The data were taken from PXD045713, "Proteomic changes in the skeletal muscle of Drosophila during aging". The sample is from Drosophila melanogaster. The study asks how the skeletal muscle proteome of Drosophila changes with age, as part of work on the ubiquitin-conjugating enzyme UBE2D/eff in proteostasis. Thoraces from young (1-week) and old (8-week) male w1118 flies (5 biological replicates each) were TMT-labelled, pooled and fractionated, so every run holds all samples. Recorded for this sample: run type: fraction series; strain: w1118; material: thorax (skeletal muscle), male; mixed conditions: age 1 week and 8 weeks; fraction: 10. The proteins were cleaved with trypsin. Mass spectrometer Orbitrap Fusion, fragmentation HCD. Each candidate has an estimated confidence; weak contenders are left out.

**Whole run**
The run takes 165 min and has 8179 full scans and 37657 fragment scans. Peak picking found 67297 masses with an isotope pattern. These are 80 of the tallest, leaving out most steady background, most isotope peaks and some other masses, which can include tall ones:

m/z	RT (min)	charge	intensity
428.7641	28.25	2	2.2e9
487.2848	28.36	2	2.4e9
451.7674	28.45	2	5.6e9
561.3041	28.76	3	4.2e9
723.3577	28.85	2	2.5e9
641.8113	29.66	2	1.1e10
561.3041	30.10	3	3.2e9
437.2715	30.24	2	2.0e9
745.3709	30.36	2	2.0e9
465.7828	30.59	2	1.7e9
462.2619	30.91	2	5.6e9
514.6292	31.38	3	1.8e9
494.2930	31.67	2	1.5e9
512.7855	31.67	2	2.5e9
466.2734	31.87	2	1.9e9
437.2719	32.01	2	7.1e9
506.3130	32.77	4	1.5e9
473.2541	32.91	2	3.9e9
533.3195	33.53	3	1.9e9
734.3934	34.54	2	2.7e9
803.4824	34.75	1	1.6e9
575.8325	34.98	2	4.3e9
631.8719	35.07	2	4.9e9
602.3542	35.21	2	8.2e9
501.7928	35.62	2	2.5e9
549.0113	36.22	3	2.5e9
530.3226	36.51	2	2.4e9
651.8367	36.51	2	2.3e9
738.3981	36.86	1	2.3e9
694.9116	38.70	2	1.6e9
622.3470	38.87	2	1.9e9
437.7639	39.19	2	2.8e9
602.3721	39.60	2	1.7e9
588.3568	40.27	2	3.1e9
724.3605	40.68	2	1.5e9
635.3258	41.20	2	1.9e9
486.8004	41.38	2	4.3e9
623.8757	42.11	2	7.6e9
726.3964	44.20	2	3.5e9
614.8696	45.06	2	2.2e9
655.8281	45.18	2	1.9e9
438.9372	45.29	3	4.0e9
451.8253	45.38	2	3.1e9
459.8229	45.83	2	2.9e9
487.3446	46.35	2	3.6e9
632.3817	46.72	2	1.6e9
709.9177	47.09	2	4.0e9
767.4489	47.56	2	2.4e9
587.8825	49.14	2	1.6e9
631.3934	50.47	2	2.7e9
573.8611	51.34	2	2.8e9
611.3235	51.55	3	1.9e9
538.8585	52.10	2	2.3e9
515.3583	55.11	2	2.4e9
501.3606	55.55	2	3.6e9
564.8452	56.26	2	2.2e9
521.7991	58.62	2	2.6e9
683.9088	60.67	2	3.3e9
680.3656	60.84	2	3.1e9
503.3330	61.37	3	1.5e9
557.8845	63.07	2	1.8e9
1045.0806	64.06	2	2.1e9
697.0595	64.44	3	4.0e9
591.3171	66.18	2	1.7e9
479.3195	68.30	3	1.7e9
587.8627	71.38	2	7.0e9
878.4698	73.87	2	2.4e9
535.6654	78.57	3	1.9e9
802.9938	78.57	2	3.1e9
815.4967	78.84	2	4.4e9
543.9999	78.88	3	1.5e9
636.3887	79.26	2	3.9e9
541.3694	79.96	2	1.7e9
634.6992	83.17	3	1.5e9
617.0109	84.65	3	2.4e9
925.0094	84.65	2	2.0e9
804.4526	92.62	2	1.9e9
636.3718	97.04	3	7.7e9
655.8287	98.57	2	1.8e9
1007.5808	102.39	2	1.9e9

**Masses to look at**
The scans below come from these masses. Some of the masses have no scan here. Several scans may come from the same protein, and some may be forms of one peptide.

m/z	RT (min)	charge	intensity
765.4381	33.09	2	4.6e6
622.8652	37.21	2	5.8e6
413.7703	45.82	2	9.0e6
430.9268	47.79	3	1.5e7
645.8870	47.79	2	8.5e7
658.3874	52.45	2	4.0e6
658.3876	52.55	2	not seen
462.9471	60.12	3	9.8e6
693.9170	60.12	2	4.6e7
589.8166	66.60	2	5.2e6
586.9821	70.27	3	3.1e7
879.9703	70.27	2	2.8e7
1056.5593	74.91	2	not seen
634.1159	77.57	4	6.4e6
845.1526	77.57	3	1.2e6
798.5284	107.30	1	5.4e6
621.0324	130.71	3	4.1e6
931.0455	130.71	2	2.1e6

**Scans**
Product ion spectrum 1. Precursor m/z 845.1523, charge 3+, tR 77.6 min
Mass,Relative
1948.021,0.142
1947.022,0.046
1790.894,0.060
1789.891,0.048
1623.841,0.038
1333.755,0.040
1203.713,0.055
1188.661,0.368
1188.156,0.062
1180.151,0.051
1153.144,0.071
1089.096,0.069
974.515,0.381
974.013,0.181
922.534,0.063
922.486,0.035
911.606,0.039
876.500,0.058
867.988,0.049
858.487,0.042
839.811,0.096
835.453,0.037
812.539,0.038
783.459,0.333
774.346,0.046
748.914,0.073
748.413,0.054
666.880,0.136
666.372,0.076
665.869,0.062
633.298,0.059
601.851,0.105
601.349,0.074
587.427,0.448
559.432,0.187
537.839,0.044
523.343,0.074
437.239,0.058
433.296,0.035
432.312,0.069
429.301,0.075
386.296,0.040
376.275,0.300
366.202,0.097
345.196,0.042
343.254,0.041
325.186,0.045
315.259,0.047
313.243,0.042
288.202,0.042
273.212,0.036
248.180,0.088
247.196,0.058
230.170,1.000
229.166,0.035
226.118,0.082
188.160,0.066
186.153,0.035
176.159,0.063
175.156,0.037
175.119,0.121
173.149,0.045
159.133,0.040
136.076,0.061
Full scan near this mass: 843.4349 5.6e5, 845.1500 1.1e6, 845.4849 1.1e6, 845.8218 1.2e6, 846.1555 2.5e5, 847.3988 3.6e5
Explained peaks: 136.076 Y immonium; 230.170 tag ion; 325.186 int(PQV); 376.275 y1+; 523.343 y2+; 537.839 b5++; 559.432 a1+; 587.427 b1+; 601.349 y7++; 601.851 y7++ iso1; 665.869 y8++; 666.372 y8++ iso1; 666.880 b7++; 748.413 b8++; 748.914 b8++ iso1; 783.459 y4+; 812.539 b3+; 911.606 b4+; 922.534 y5-NH3+; 974.013 y13++; 974.515 y13++ iso1; 1203.713 b6+; 1947.022 y13+
Best hit: [+229.1629]-K[+229.1629]PQVYEEYVRPYFK[+229.1629], near certain, 99%

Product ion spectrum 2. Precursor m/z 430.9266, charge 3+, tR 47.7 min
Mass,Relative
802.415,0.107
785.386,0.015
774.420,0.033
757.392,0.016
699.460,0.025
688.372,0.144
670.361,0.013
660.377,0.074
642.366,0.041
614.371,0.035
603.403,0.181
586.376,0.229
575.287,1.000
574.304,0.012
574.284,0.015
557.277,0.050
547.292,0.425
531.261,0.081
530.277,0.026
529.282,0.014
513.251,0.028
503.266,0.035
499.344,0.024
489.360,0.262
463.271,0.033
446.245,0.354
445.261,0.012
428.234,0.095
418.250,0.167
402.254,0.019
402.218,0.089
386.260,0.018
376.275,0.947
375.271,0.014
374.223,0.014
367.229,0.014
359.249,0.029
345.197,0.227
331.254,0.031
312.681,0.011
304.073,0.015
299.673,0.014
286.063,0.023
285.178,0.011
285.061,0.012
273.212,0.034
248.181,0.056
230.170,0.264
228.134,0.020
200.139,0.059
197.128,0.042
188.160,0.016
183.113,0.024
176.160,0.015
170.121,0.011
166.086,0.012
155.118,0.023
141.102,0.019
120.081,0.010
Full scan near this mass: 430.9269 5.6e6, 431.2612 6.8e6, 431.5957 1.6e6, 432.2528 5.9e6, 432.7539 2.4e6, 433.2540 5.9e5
Explained peaks: 200.139 int(IN-CO); 228.134 int(IN); 230.170 tag ion; 345.197 b1+; 359.249 y1-NH3+; 376.275 y1+; 418.250 a2+; 428.234 b2-H2O+; 446.245 b2+; 489.360 y2+; 547.292 a3+; 557.277 b3-H2O+; 575.287 b3+; 586.376 y3-NH3+; 603.403 y3+; 660.377 a4+; 670.361 b4-H2O+; 688.372 b4+; 699.460 y4-NH3+; 774.420 a5+; 785.386 b5-NH3+; 802.415 b5+
Best hit: [+229.1629]-DTEINIK[+229.1629], near certain, 99%

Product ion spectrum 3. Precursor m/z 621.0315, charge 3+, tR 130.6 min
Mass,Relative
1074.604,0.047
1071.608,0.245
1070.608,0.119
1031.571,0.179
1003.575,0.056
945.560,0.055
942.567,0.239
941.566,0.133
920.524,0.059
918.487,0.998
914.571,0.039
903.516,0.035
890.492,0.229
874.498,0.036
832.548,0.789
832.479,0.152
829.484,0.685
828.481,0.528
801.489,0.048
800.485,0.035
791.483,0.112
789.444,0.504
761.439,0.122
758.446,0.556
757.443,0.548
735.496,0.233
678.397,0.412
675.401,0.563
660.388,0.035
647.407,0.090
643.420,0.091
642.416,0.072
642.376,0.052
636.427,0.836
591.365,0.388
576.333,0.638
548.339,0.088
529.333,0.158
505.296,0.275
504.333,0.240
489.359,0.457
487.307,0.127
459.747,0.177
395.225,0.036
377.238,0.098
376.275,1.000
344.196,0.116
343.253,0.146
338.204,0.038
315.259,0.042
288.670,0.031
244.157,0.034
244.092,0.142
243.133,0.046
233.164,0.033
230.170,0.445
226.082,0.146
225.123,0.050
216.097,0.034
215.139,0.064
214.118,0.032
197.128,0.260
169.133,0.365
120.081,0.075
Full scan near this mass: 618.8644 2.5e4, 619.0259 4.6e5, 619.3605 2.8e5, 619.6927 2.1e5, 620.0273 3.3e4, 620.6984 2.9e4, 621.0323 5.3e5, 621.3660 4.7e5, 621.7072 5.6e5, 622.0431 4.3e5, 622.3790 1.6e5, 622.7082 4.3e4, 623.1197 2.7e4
Explained peaks: 230.170 tag ion; 244.157 y2-NH3++; 315.259 a1+; 343.253 b1+; 376.275 y1+; 487.307 y2-NH3+; 504.333 y2+; 529.333 b2+; 591.365 y3+; 642.416 b3+; 660.388 y4-H2O+; 678.397 y4+; 757.443 b4+; 791.483 y5+; 800.485 a5+; 828.481 b5+; 920.524 y6+; 941.566 b6+; 1070.608 b7+
Best hit: [+229.1629]-LWLDAIELSSQK[+229.1629], near certain, 99%

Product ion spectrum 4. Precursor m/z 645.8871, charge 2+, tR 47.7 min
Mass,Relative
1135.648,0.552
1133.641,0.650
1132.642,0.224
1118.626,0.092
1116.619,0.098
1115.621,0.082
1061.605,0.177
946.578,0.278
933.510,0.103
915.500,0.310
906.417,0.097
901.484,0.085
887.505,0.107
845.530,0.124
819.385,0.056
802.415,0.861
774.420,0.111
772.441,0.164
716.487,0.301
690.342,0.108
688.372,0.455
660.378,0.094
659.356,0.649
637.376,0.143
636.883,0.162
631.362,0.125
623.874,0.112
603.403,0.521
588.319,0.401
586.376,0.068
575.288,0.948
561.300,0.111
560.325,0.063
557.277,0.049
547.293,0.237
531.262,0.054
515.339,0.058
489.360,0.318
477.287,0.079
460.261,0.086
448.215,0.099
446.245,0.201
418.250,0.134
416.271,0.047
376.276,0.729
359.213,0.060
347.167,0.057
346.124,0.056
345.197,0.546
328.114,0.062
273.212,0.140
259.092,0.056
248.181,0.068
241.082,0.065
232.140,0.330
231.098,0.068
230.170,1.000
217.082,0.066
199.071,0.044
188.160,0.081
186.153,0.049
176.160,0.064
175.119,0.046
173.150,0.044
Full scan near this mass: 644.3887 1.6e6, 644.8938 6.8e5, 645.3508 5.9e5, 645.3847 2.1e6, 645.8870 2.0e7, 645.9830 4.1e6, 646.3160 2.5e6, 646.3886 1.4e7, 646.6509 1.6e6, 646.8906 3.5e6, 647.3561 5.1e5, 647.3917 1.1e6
Same neutral mass as scan 2, in a different charge state and at about the same time. Shared peaks include that scan's b1+, b2+, b3+, b4+, b5+, y1+, y2+ and y3+.
Explained peaks: 230.170 tag ion; 231.098 int(TE); 345.197 b1+; 376.276 y1+; 418.250 a2+; 446.245 b2+; 489.360 y2+; 547.293 a3+; 557.277 b3-H2O+; 575.288 b3+; 586.376 y3-NH3+; 603.403 y3+; 636.883 prec-H2O++; 637.376 prec-NH3++; 660.378 a4+; 688.372 b4+; 716.487 y4+; 774.420 a5+; 802.415 b5+; 845.530 y5+; 887.505 a6+; 915.500 b6+; 946.578 y6+
Best hit: [+229.1629]-DTEINIK[+229.1629], near certain, 99%
Probably mixed in: [+229.1629]-ETQAIEESEELTDGR, 3+, precursor 645.98. Ions: 175.119 y1+; 232.140 y2+; 347.167 y3+; 448.215 y4+; 460.261 b2+; 561.300 y5+; 588.319 b3+; 659.356 b4+; 690.342 y6+; 772.441 b5+; 819.385 y7+; 901.484 b6+; 906.417 y8+

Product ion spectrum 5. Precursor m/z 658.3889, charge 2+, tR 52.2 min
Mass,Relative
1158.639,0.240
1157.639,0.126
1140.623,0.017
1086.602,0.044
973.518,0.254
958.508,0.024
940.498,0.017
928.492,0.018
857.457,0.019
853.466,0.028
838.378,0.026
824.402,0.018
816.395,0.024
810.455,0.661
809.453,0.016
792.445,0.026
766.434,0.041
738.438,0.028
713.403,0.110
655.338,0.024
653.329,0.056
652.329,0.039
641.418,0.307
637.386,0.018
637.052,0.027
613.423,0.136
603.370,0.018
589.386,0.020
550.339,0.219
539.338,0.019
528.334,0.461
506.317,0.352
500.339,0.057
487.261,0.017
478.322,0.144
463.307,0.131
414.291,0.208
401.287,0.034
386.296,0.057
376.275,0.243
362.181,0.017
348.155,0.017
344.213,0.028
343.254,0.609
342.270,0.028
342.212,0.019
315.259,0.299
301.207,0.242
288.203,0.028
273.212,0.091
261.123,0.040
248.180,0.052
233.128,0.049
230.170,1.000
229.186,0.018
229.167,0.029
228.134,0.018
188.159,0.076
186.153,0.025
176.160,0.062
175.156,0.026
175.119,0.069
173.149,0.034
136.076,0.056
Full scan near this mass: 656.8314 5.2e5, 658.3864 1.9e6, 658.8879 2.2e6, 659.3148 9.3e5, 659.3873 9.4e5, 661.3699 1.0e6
Explained peaks: 136.076 Y immonium; 230.170 tag ion; 233.128 int(YP-CO); 261.123 int(YP); 315.259 a1+; 343.254 b1+; 348.155 int(PYS); 376.275 y1+; 463.307 y2+; 478.322 a2+; 487.261 y6++; 506.317 b2+; 550.339 y3+; 603.370 b3+; 713.403 y4+; 738.438 a4+; 766.434 b4+; 792.445 y5-H2O+; 810.455 y5+; 853.466 b5+; 940.498 b6+; 973.518 y6+
Best hit: [+229.1629]-LYPYSSK[+229.1629], near certain, 99%

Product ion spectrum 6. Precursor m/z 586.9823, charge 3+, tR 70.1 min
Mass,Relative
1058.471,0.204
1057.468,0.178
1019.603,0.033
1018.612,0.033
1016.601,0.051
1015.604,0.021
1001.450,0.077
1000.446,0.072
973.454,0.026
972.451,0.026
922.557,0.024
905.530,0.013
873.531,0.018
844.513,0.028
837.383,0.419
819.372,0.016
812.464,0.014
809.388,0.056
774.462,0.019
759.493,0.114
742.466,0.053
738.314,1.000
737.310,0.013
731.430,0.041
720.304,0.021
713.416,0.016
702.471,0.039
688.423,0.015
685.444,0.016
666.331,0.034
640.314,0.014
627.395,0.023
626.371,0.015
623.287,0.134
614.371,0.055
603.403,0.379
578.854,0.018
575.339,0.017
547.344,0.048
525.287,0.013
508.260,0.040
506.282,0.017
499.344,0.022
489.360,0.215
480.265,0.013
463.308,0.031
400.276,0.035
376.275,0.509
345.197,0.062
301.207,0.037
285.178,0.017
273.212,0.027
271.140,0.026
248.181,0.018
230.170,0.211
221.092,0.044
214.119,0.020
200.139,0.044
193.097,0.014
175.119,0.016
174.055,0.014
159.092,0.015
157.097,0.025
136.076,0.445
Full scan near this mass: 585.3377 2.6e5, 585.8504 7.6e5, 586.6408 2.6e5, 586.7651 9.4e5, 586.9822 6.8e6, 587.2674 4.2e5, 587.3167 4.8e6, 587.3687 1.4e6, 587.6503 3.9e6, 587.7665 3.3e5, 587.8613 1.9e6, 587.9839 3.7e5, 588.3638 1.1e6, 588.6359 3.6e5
Explained peaks: 136.076 Y immonium; 157.097 int(GV); 193.097 int(YG-CO); 214.119 int(VN); 221.092 int(YG); 230.170 tag ion; 271.140 int(GVN); 345.197 b1+; 376.275 y1+; 480.265 a2+; 489.360 y2+; 508.260 b2+; 603.403 y3+; 623.287 b3+; 685.444 y4-NH3+; 702.471 y4+; 720.304 b4-H2O+; 738.314 b4+; 742.466 y5-NH3+; 759.493 y5+; 809.388 a5+; 819.372 b5-H2O+; 837.383 b5+; 905.530 y6-NH3+; 922.557 y6+; 972.451 a6+; 973.454 a6+ iso1; 1000.446 b6+; 1001.450 b6+ iso1; 1057.468 b7+; 1058.471 b7+ iso1
Best hit: [+229.1629]-DYDDVYGVNLK[+229.1629], near certain, 99%

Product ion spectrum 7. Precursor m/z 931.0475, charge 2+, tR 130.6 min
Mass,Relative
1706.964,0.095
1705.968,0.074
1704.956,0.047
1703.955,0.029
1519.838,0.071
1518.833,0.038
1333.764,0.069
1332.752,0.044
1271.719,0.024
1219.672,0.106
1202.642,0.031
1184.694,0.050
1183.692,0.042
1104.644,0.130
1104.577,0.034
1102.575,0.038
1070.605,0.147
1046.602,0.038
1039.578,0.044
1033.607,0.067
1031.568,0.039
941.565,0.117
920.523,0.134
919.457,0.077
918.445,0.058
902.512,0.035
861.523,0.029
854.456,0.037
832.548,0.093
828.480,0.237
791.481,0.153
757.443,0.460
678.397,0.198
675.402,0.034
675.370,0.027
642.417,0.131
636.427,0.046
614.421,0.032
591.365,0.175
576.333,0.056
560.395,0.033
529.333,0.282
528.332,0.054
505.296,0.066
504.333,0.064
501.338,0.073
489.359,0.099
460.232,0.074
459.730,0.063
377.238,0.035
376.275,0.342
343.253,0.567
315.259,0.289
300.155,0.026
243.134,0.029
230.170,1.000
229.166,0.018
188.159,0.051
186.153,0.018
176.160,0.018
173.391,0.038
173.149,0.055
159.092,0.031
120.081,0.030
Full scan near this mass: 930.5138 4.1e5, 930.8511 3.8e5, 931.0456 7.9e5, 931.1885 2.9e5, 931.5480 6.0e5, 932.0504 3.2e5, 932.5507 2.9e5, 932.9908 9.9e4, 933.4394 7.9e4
Same neutral mass as scan 3, in a different charge state and at about the same time. Shared peaks include scan 3's b6+, b7+, y1+, y2+, y3+, y4+, y5+ and y6+.
Explained peaks: 159.092 W immonium; 230.170 tag ion; 243.134 int(IE); 300.155 int(LDA); 315.259 a1+; 343.253 b1+; 376.275 y1+; 501.338 a2+; 504.333 y2+; 529.333 b2+; 591.365 y3+; 614.421 a3+; 642.417 b3+; 678.397 y4+; 757.443 b4+; 791.481 y5+; 828.480 b5+; 902.512 y6-H2O+; 920.523 y6+; 941.565 b6+; 1033.607 y7+; 1070.605 b7+; 1104.644 y8+; 1183.692 b8+; 1184.694 b8+ iso1; 1202.642 y9-NH3+; 1219.672 y9+; 1332.752 y10+; 1333.764 y10+ iso1; 1518.833 y11+
Best hit: [+229.1629]-LWLDAIELSSQK[+229.1629], near certain, 99%
Probably mixed in: [+229.1629]-LANM[+15.9949]NEIAVQLTSLGQTEAALK[+229.1629], 3+, precursor 930.52. Ions: 489.359 y2+; 528.332 b3+; 560.395 y3+; 675.370 b4+; 861.523 y6+; 1046.602 y8+; 1102.575 b8+

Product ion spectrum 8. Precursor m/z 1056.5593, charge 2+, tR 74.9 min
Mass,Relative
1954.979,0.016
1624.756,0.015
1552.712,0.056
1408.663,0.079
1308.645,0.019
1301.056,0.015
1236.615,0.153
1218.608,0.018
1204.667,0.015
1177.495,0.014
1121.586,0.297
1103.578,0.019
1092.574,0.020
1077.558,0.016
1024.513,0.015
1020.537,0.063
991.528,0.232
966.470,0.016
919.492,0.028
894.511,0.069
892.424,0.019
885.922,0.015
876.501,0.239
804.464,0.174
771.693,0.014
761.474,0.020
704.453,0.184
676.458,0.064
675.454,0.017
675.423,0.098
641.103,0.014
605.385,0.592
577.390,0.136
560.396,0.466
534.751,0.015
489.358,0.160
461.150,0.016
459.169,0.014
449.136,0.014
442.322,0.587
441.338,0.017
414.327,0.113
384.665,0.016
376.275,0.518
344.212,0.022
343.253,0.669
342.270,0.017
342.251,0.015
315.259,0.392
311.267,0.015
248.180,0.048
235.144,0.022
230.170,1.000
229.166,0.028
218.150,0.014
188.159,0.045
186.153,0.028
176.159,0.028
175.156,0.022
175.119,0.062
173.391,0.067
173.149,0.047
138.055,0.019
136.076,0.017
Explained peaks: 136.076 Y immonium; 230.170 tag ion; 315.259 a1+; 343.253 b1+; 376.275 y1+; 414.327 a2+; 442.322 b2+; 461.150 int(TDED); 489.358 y2+; 560.396 y3+; 577.390 a3+; 605.385 b3+; 675.423 y4+; 676.458 a4+; 704.453 b4+; 761.474 b5+; 804.464 y5+; 876.501 b6+; 919.492 y6+; 991.528 b7+; 1020.537 y7+; 1092.574 b8+; 1103.578 y8-H2O+; 1121.586 y8+; 1218.608 y9-H2O+; 1236.615 y9+; 1308.645 b10+; 1408.663 y11+; 1552.712 b12+
Best hit: [+229.1629]-IVYVGDDTTDEDAIK[+229.1629], near certain, 99%

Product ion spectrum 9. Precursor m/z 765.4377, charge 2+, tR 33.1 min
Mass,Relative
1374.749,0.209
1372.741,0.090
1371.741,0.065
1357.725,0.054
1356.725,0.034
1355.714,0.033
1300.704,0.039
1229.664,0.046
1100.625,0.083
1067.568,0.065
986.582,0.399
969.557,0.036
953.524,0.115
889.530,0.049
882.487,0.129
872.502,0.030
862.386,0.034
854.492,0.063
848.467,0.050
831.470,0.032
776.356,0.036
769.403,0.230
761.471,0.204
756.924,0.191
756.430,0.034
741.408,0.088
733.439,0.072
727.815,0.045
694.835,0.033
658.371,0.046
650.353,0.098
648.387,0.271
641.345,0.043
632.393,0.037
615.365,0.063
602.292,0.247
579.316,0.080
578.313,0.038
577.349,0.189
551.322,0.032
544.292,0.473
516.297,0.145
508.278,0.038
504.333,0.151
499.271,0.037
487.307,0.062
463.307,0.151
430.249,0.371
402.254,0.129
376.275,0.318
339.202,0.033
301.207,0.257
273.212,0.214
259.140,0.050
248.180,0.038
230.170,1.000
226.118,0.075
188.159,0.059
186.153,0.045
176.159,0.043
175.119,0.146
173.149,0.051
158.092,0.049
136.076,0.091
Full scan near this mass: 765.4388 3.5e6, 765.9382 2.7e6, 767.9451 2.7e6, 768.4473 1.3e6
Explained peaks: 226.118 int(PQ); 230.170 tag ion; 273.212 a1+; 301.207 b1+; 339.202 int(PQL); 376.275 y1+; 402.254 a2+; 430.249 b2+; 463.307 y2+; 516.297 a3+; 544.292 b3+; 577.349 y3+; 641.345 b4+; 648.387 y4+; 741.408 a5+; 756.430 prec-H2O++; 756.924 prec-NH3++; 761.471 y5+; 769.403 b5+; 854.492 a6+; 872.502 y6-NH3+; 882.487 b6+; 889.530 y6+; 953.524 b7+; 969.557 y7-NH3+; 986.582 y7+; 1067.568 b8+; 1100.625 y8+; 1229.664 y9+
Best hit: [+229.1629]-AENPQLANSK[+229.1629], near certain, 99%

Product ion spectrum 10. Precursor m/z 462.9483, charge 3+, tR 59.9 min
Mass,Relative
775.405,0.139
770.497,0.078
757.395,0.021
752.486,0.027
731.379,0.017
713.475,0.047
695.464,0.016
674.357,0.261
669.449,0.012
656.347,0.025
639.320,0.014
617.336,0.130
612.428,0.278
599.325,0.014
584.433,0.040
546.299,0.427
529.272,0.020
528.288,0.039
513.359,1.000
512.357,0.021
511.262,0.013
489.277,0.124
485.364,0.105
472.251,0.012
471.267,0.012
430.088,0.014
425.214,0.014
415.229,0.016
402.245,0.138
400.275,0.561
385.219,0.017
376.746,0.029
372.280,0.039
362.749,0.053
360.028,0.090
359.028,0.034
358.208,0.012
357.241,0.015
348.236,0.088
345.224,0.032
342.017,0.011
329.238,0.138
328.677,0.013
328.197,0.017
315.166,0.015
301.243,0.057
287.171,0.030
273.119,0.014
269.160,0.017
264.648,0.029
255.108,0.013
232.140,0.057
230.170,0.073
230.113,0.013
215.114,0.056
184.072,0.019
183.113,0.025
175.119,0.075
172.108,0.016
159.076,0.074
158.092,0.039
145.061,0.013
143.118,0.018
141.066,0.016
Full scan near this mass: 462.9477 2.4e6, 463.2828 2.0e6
Explained peaks: 141.066 int(TG-H2O); 145.061 int(GS); 158.092 y1-NH3+; 159.076 int(TG); 175.119 y1+; 215.114 y2-NH3+; 230.113 int(TGA); 230.170 tag ion; 232.140 y2+; 264.648 y6-H2O++; 273.119 int(GAGS); 301.243 a1+; 315.166 int(GSGI); 328.197 y3-NH3+; 328.677 y8-H2O++; 329.238 b1+; 345.224 y3+; 372.280 a2+; 385.219 y4-NH3+; 400.275 b2+; 402.245 y4+; 471.267 y5-H2O+; 472.251 y5-NH3+; 485.364 a3+; 489.277 y5+; 513.359 b3+; 528.288 y6-H2O+; 529.272 y6-NH3+; 546.299 y6+; 584.433 a4+; 599.325 y7-H2O+; 612.428 b4+; 617.336 y7+; 656.347 y8-H2O+; 674.357 y8+; 695.464 b5-H2O+; 713.475 b5+; 752.486 b6-H2O+; 757.395 y9-H2O+; 770.497 b6+; 775.405 y9+
Best hit: [+229.1629]-VALVTGAGSGIGR, near certain, 99%

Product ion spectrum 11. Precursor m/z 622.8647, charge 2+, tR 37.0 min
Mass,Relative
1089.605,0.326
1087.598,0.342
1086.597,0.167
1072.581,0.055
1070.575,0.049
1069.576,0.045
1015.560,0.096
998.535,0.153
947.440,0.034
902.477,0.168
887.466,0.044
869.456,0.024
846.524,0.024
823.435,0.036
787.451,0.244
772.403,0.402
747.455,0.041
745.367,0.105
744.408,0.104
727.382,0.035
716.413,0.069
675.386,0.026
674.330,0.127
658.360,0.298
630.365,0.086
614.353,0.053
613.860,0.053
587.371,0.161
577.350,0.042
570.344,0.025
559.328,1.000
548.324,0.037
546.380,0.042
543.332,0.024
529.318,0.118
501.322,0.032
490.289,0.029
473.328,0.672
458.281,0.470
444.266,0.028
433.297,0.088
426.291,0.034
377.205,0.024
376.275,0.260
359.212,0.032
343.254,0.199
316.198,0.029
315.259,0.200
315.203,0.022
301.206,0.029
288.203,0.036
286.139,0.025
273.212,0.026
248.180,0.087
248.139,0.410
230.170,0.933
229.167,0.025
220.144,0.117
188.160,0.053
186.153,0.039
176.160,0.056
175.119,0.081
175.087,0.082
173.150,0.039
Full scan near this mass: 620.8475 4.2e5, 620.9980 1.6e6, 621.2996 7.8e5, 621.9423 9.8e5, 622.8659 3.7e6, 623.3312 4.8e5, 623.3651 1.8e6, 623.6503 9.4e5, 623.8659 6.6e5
Explained peaks: 230.170 tag ion; 315.259 a1+; 343.254 b1+; 376.275 y1+; 458.281 b2+; 473.328 y2+; 501.322 a3+; 529.318 b3+; 570.344 y3-NH3+; 587.371 y3+; 613.860 prec-H2O++; 614.353 prec-NH3++; 630.365 a4+; 658.360 b4+; 716.413 y4+; 744.408 a5+; 772.403 b5+; 787.451 y5+; 869.456 b6+; 902.477 y6+
Best hit: [+229.1629]-LDAENPK[+229.1629], near certain, 99%

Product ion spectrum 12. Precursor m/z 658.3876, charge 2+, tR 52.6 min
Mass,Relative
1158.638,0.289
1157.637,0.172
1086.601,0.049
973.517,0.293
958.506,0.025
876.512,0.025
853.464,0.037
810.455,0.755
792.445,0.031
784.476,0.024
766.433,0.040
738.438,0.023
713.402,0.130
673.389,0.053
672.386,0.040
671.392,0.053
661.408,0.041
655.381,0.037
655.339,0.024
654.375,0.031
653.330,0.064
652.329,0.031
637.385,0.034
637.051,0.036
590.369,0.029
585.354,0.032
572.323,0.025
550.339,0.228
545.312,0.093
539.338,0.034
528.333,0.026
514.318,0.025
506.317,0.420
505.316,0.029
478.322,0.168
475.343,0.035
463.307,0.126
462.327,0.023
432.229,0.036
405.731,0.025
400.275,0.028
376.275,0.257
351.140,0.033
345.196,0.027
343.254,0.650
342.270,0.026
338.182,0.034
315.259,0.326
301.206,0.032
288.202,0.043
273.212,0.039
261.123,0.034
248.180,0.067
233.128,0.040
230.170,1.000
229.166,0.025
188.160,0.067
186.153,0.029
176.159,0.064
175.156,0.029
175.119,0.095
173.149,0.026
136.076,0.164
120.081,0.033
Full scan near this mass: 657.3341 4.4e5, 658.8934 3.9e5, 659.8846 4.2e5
The same precursor as scan 5 and at about the same time. Recurring here: scan 5's b4+, b5+, y1+, y2+, y3+, y4+, y5+ and y6+.
Explained peaks: 136.076 Y immonium; 230.170 tag ion; 233.128 int(YP-CO); 261.123 int(YP); 315.259 a1+; 343.254 b1+; 376.275 y1+; 405.731 y5++; 463.307 y2+; 478.322 a2+; 506.317 b2+; 550.339 y3+; 585.354 b3-H2O+; 713.402 y4+; 738.438 a4+; 766.433 b4+; 792.445 y5-H2O+; 810.455 y5+; 853.464 b5+; 973.517 y6+
Best hit: [+229.1629]-LYPYSSK[+229.1629], near certain, 99%
Probably mixed in: [+229.1629]-VEGGVITYEHADVK[+229.1629], 3+, precursor 659.03. Ions: 475.343 y2+; 572.323 b4+; 590.369 y3+; 661.408 y4+; 671.392 b5+; 784.476 b6+

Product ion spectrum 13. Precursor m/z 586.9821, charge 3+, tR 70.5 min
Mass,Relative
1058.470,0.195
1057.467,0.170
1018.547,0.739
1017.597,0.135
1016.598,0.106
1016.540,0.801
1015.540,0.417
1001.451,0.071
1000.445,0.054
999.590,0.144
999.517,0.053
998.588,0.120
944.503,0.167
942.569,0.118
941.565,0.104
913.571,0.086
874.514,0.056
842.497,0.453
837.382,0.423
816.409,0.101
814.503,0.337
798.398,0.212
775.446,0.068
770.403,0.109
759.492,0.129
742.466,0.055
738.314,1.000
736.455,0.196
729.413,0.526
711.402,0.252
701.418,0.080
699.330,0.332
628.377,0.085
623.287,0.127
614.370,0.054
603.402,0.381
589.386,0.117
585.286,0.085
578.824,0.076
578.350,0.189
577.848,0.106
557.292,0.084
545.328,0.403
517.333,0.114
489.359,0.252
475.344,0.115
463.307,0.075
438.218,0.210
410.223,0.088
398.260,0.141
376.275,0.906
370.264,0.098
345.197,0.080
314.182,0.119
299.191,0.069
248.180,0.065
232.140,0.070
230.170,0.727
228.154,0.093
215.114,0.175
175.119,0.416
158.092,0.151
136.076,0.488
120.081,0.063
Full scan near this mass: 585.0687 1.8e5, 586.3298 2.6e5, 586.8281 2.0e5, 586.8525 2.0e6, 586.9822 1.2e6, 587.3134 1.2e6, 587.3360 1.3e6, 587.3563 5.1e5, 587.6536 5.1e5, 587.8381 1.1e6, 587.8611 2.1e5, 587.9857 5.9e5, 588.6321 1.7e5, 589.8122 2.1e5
Same precursor as scan 6 and at about the same time. The peaks in common include that scan's b4+, b5+, b6+, b7+, y1+, y2+, y3+ and y5+.
Explained peaks: 136.076 Y immonium; 230.170 tag ion; 345.197 b1+; 376.275 y1+; 489.359 y2+; 603.402 y3+; 623.287 b3+; 738.314 b4+; 742.466 y5-NH3+; 759.492 y5+; 837.382 b5+; 1000.445 b6+; 1057.467 b7+; 1058.470 b7+ iso1
Best hit: [+229.1629]-DYDDVYGVNLK[+229.1629], near certain, 99%

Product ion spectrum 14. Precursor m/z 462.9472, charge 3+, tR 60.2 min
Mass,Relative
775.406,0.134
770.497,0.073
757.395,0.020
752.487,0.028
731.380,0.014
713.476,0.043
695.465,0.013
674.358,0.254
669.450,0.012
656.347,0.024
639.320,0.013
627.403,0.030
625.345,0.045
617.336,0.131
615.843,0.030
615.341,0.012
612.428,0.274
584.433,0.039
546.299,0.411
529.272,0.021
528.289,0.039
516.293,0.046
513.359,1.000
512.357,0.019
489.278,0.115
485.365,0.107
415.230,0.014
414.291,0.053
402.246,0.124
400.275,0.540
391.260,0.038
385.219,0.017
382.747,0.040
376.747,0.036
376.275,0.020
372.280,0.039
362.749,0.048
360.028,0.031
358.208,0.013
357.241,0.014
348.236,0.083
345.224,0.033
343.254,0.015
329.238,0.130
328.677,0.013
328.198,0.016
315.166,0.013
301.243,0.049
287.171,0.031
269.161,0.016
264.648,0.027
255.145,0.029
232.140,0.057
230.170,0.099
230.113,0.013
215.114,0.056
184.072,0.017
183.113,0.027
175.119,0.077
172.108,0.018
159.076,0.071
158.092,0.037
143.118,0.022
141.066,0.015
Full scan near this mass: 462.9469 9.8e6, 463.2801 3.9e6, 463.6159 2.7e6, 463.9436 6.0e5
Same precursor as scan 10 and at about the same time. The peaks in common include that scan's y2+, y3+, y4+, y5+, y6+, y7+, y8+ and y9+.
Explained peaks: 141.066 int(TG-H2O); 158.092 y1-NH3+; 159.076 int(TG); 175.119 y1+; 215.114 y2-NH3+; 230.113 int(TGA); 230.170 tag ion; 232.140 y2+; 264.648 y6-H2O++; 301.243 a1+; 315.166 int(GSGI); 328.198 y3-NH3+; 328.677 y8-H2O++; 329.238 b1+; 345.224 y3+; 372.280 a2+; 385.219 y4-NH3+; 400.275 b2+; 402.246 y4+; 485.365 a3+; 489.278 y5+; 513.359 b3+; 528.289 y6-H2O+; 529.272 y6-NH3+; 546.299 y6+; 584.433 a4+; 612.428 b4+; 617.336 y7+; 656.347 y8-H2O+; 674.358 y8+; 695.465 b5-H2O+; 713.476 b5+; 752.487 b6-H2O+; 757.395 y9-H2O+; 770.497 b6+; 775.406 y9+
Best hit: [+229.1629]-VALVTGAGSGIGR, near certain, 99%

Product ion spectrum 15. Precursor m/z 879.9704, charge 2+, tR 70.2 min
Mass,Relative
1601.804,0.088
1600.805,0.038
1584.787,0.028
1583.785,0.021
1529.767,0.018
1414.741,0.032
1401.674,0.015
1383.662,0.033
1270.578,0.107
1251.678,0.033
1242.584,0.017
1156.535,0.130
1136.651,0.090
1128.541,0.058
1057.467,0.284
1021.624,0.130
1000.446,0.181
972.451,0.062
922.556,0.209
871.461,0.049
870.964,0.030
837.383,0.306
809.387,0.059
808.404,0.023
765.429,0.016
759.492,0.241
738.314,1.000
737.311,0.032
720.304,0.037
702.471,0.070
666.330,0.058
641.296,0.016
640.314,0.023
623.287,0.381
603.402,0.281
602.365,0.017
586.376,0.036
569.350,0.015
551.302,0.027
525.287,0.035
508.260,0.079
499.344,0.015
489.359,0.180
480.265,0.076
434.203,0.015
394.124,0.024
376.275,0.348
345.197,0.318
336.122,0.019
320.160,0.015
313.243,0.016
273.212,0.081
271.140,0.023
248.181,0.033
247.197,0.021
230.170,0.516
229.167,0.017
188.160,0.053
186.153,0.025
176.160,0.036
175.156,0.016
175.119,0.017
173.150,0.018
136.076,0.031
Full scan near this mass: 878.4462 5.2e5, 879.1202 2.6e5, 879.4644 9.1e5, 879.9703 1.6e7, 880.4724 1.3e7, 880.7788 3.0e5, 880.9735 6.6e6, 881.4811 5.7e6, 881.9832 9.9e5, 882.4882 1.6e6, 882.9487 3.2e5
The same neutral mass as scan 6, in a different charge state and at about the same time. Shared peaks include that scan's b6+, b7+, y1+, y2+, y3+, y4+, y5+ and y6+.
Explained peaks: 136.076 Y immonium; 230.170 tag ion; 271.140 int(GVN); 320.160 int(VYG); 345.197 b1+; 376.275 y1+; 394.124 int(YDD); 434.203 int(YGVN); 480.265 a2+; 489.359 y2+; 508.260 b2+; 586.376 y3-NH3+; 603.402 y3+; 623.287 b3+; 702.471 y4+; 720.304 b4-H2O+; 738.314 b4+; 759.492 y5+; 809.387 a5+; 837.383 b5+; 870.964 prec-H2O++; 871.461 prec-NH3++; 922.556 y6+; 972.451 a6+; 1000.446 b6+; 1021.624 y7+; 1057.467 b7+; 1128.541 a8+; 1136.651 y8+; 1156.535 b8+; 1242.584 a9+; 1251.678 y9+; 1270.578 b9+; 1383.662 b10+; 1414.741 y10+
Best hit: [+229.1629]-DYDDVYGVNLK[+229.1629], near certain, 99%

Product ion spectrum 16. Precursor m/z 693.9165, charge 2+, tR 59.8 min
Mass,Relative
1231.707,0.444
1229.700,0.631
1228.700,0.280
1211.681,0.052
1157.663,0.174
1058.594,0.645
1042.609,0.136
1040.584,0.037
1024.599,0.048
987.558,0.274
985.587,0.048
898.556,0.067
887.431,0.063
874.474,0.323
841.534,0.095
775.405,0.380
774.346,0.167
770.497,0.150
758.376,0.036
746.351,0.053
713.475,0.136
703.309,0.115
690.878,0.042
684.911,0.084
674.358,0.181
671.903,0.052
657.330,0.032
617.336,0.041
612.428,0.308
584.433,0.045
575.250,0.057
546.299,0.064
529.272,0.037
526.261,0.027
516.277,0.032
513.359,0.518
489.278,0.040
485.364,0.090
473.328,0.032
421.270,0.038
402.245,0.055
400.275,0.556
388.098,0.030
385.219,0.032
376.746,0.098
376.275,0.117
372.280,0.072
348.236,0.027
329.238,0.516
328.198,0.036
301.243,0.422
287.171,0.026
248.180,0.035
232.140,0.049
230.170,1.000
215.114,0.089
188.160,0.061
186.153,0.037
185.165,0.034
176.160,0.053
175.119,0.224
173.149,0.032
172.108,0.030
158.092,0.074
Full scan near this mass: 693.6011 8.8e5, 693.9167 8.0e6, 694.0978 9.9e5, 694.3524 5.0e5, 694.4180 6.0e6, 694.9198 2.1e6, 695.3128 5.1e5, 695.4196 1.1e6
Same neutral mass as scan 14, at another charge and at about the same time. Recurring here: scan 14's y1+, y2+, y4+, y5+, y6+, y7+, y8+ and y9+.
Explained peaks: 158.092 y1-NH3+; 175.119 y1+; 215.114 y2-NH3+; 230.170 tag ion; 232.140 y2+; 301.243 a1+; 328.198 y3-NH3+; 329.238 b1+; 372.280 a2+; 385.219 y4-NH3+; 400.275 b2+; 402.245 y4+; 485.364 a3+; 489.278 y5+; 513.359 b3+; 529.272 y6-NH3+; 546.299 y6+; 584.433 a4+; 612.428 b4+; 617.336 y7+; 657.330 y8-NH3+; 674.358 y8+; 684.911 prec-H2O++; 713.475 b5+; 758.376 y9-NH3+; 770.497 b6+; 775.405 y9+; 841.534 b7+; 874.474 y10+; 898.556 b8+; 985.587 b9+; 987.558 y11+; 1024.599 b10-H2O+; 1040.584 y12-H2O+; 1042.609 b10+; 1058.594 y12+
Best hit: [+229.1629]-VALVTGAGSGIGR, near certain, 99%

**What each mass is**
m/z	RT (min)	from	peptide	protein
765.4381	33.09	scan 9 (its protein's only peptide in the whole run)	[+229.1629]-AENPQLANSK[+229.1629]	FI22329p1 (S5M3N6) (rests on one peptide)
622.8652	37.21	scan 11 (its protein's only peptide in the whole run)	[+229.1629]-LDAENPK[+229.1629]	Ndae1 (rests on one peptide)
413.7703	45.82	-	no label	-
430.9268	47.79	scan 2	[+229.1629]-DTEINIK[+229.1629]	Tppl
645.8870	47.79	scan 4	[+229.1629]-DTEINIK[+229.1629]	Tppl
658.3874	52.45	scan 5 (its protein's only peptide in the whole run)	[+229.1629]-LYPYSSK[+229.1629]	CG18473 (rests on one peptide)
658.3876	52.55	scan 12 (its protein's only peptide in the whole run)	[+229.1629]-LYPYSSK[+229.1629]	CG18473 (rests on one peptide)
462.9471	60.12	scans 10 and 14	[+229.1629]-VALVTGAGSGIGR	CG3603-PA (B4F631)
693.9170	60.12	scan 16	[+229.1629]-VALVTGAGSGIGR	CG3603-PA (B4F631)
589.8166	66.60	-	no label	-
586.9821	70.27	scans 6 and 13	[+229.1629]-DYDDVYGVNLK[+229.1629]	CG3603-PA (B4F631)
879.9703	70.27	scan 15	[+229.1629]-DYDDVYGVNLK[+229.1629]	CG3603-PA (B4F631)
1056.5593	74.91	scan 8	[+229.1629]-IVYVGDDTTDEDAIK[+229.1629]	Tppl
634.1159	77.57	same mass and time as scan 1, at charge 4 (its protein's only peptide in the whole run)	[+229.1629]-K[+229.1629]PQVYEEYVRPYFK[+229.1629]	Uncharacterized protein, isoform D (M9PDQ9) (rests on one peptide)
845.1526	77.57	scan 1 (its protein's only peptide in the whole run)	[+229.1629]-K[+229.1629]PQVYEEYVRPYFK[+229.1629]	Uncharacterized protein, isoform D (M9PDQ9) (rests on one peptide)
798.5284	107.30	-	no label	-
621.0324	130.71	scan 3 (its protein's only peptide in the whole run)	[+229.1629]-LWLDAIELSSQK[+229.1629]	CG4666 (rests on one peptide)
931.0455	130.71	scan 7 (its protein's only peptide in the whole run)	[+229.1629]-LWLDAIELSSQK[+229.1629]	CG4666 (rests on one peptide)

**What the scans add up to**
- Scans 2, 4 and 8: 2 peptides of Trehalose 6-phosphate phosphatase (Tppl, Q9VM18). These scans cover residues 54-60 and 214-228 of its 276 residues.
- Scans 6, 10, 13, 14, 15 and 16: 2 peptides of CG3603-PA (CG3603, B4F631). These scans cover residues 10-22 and 107-117 of its 249 residues.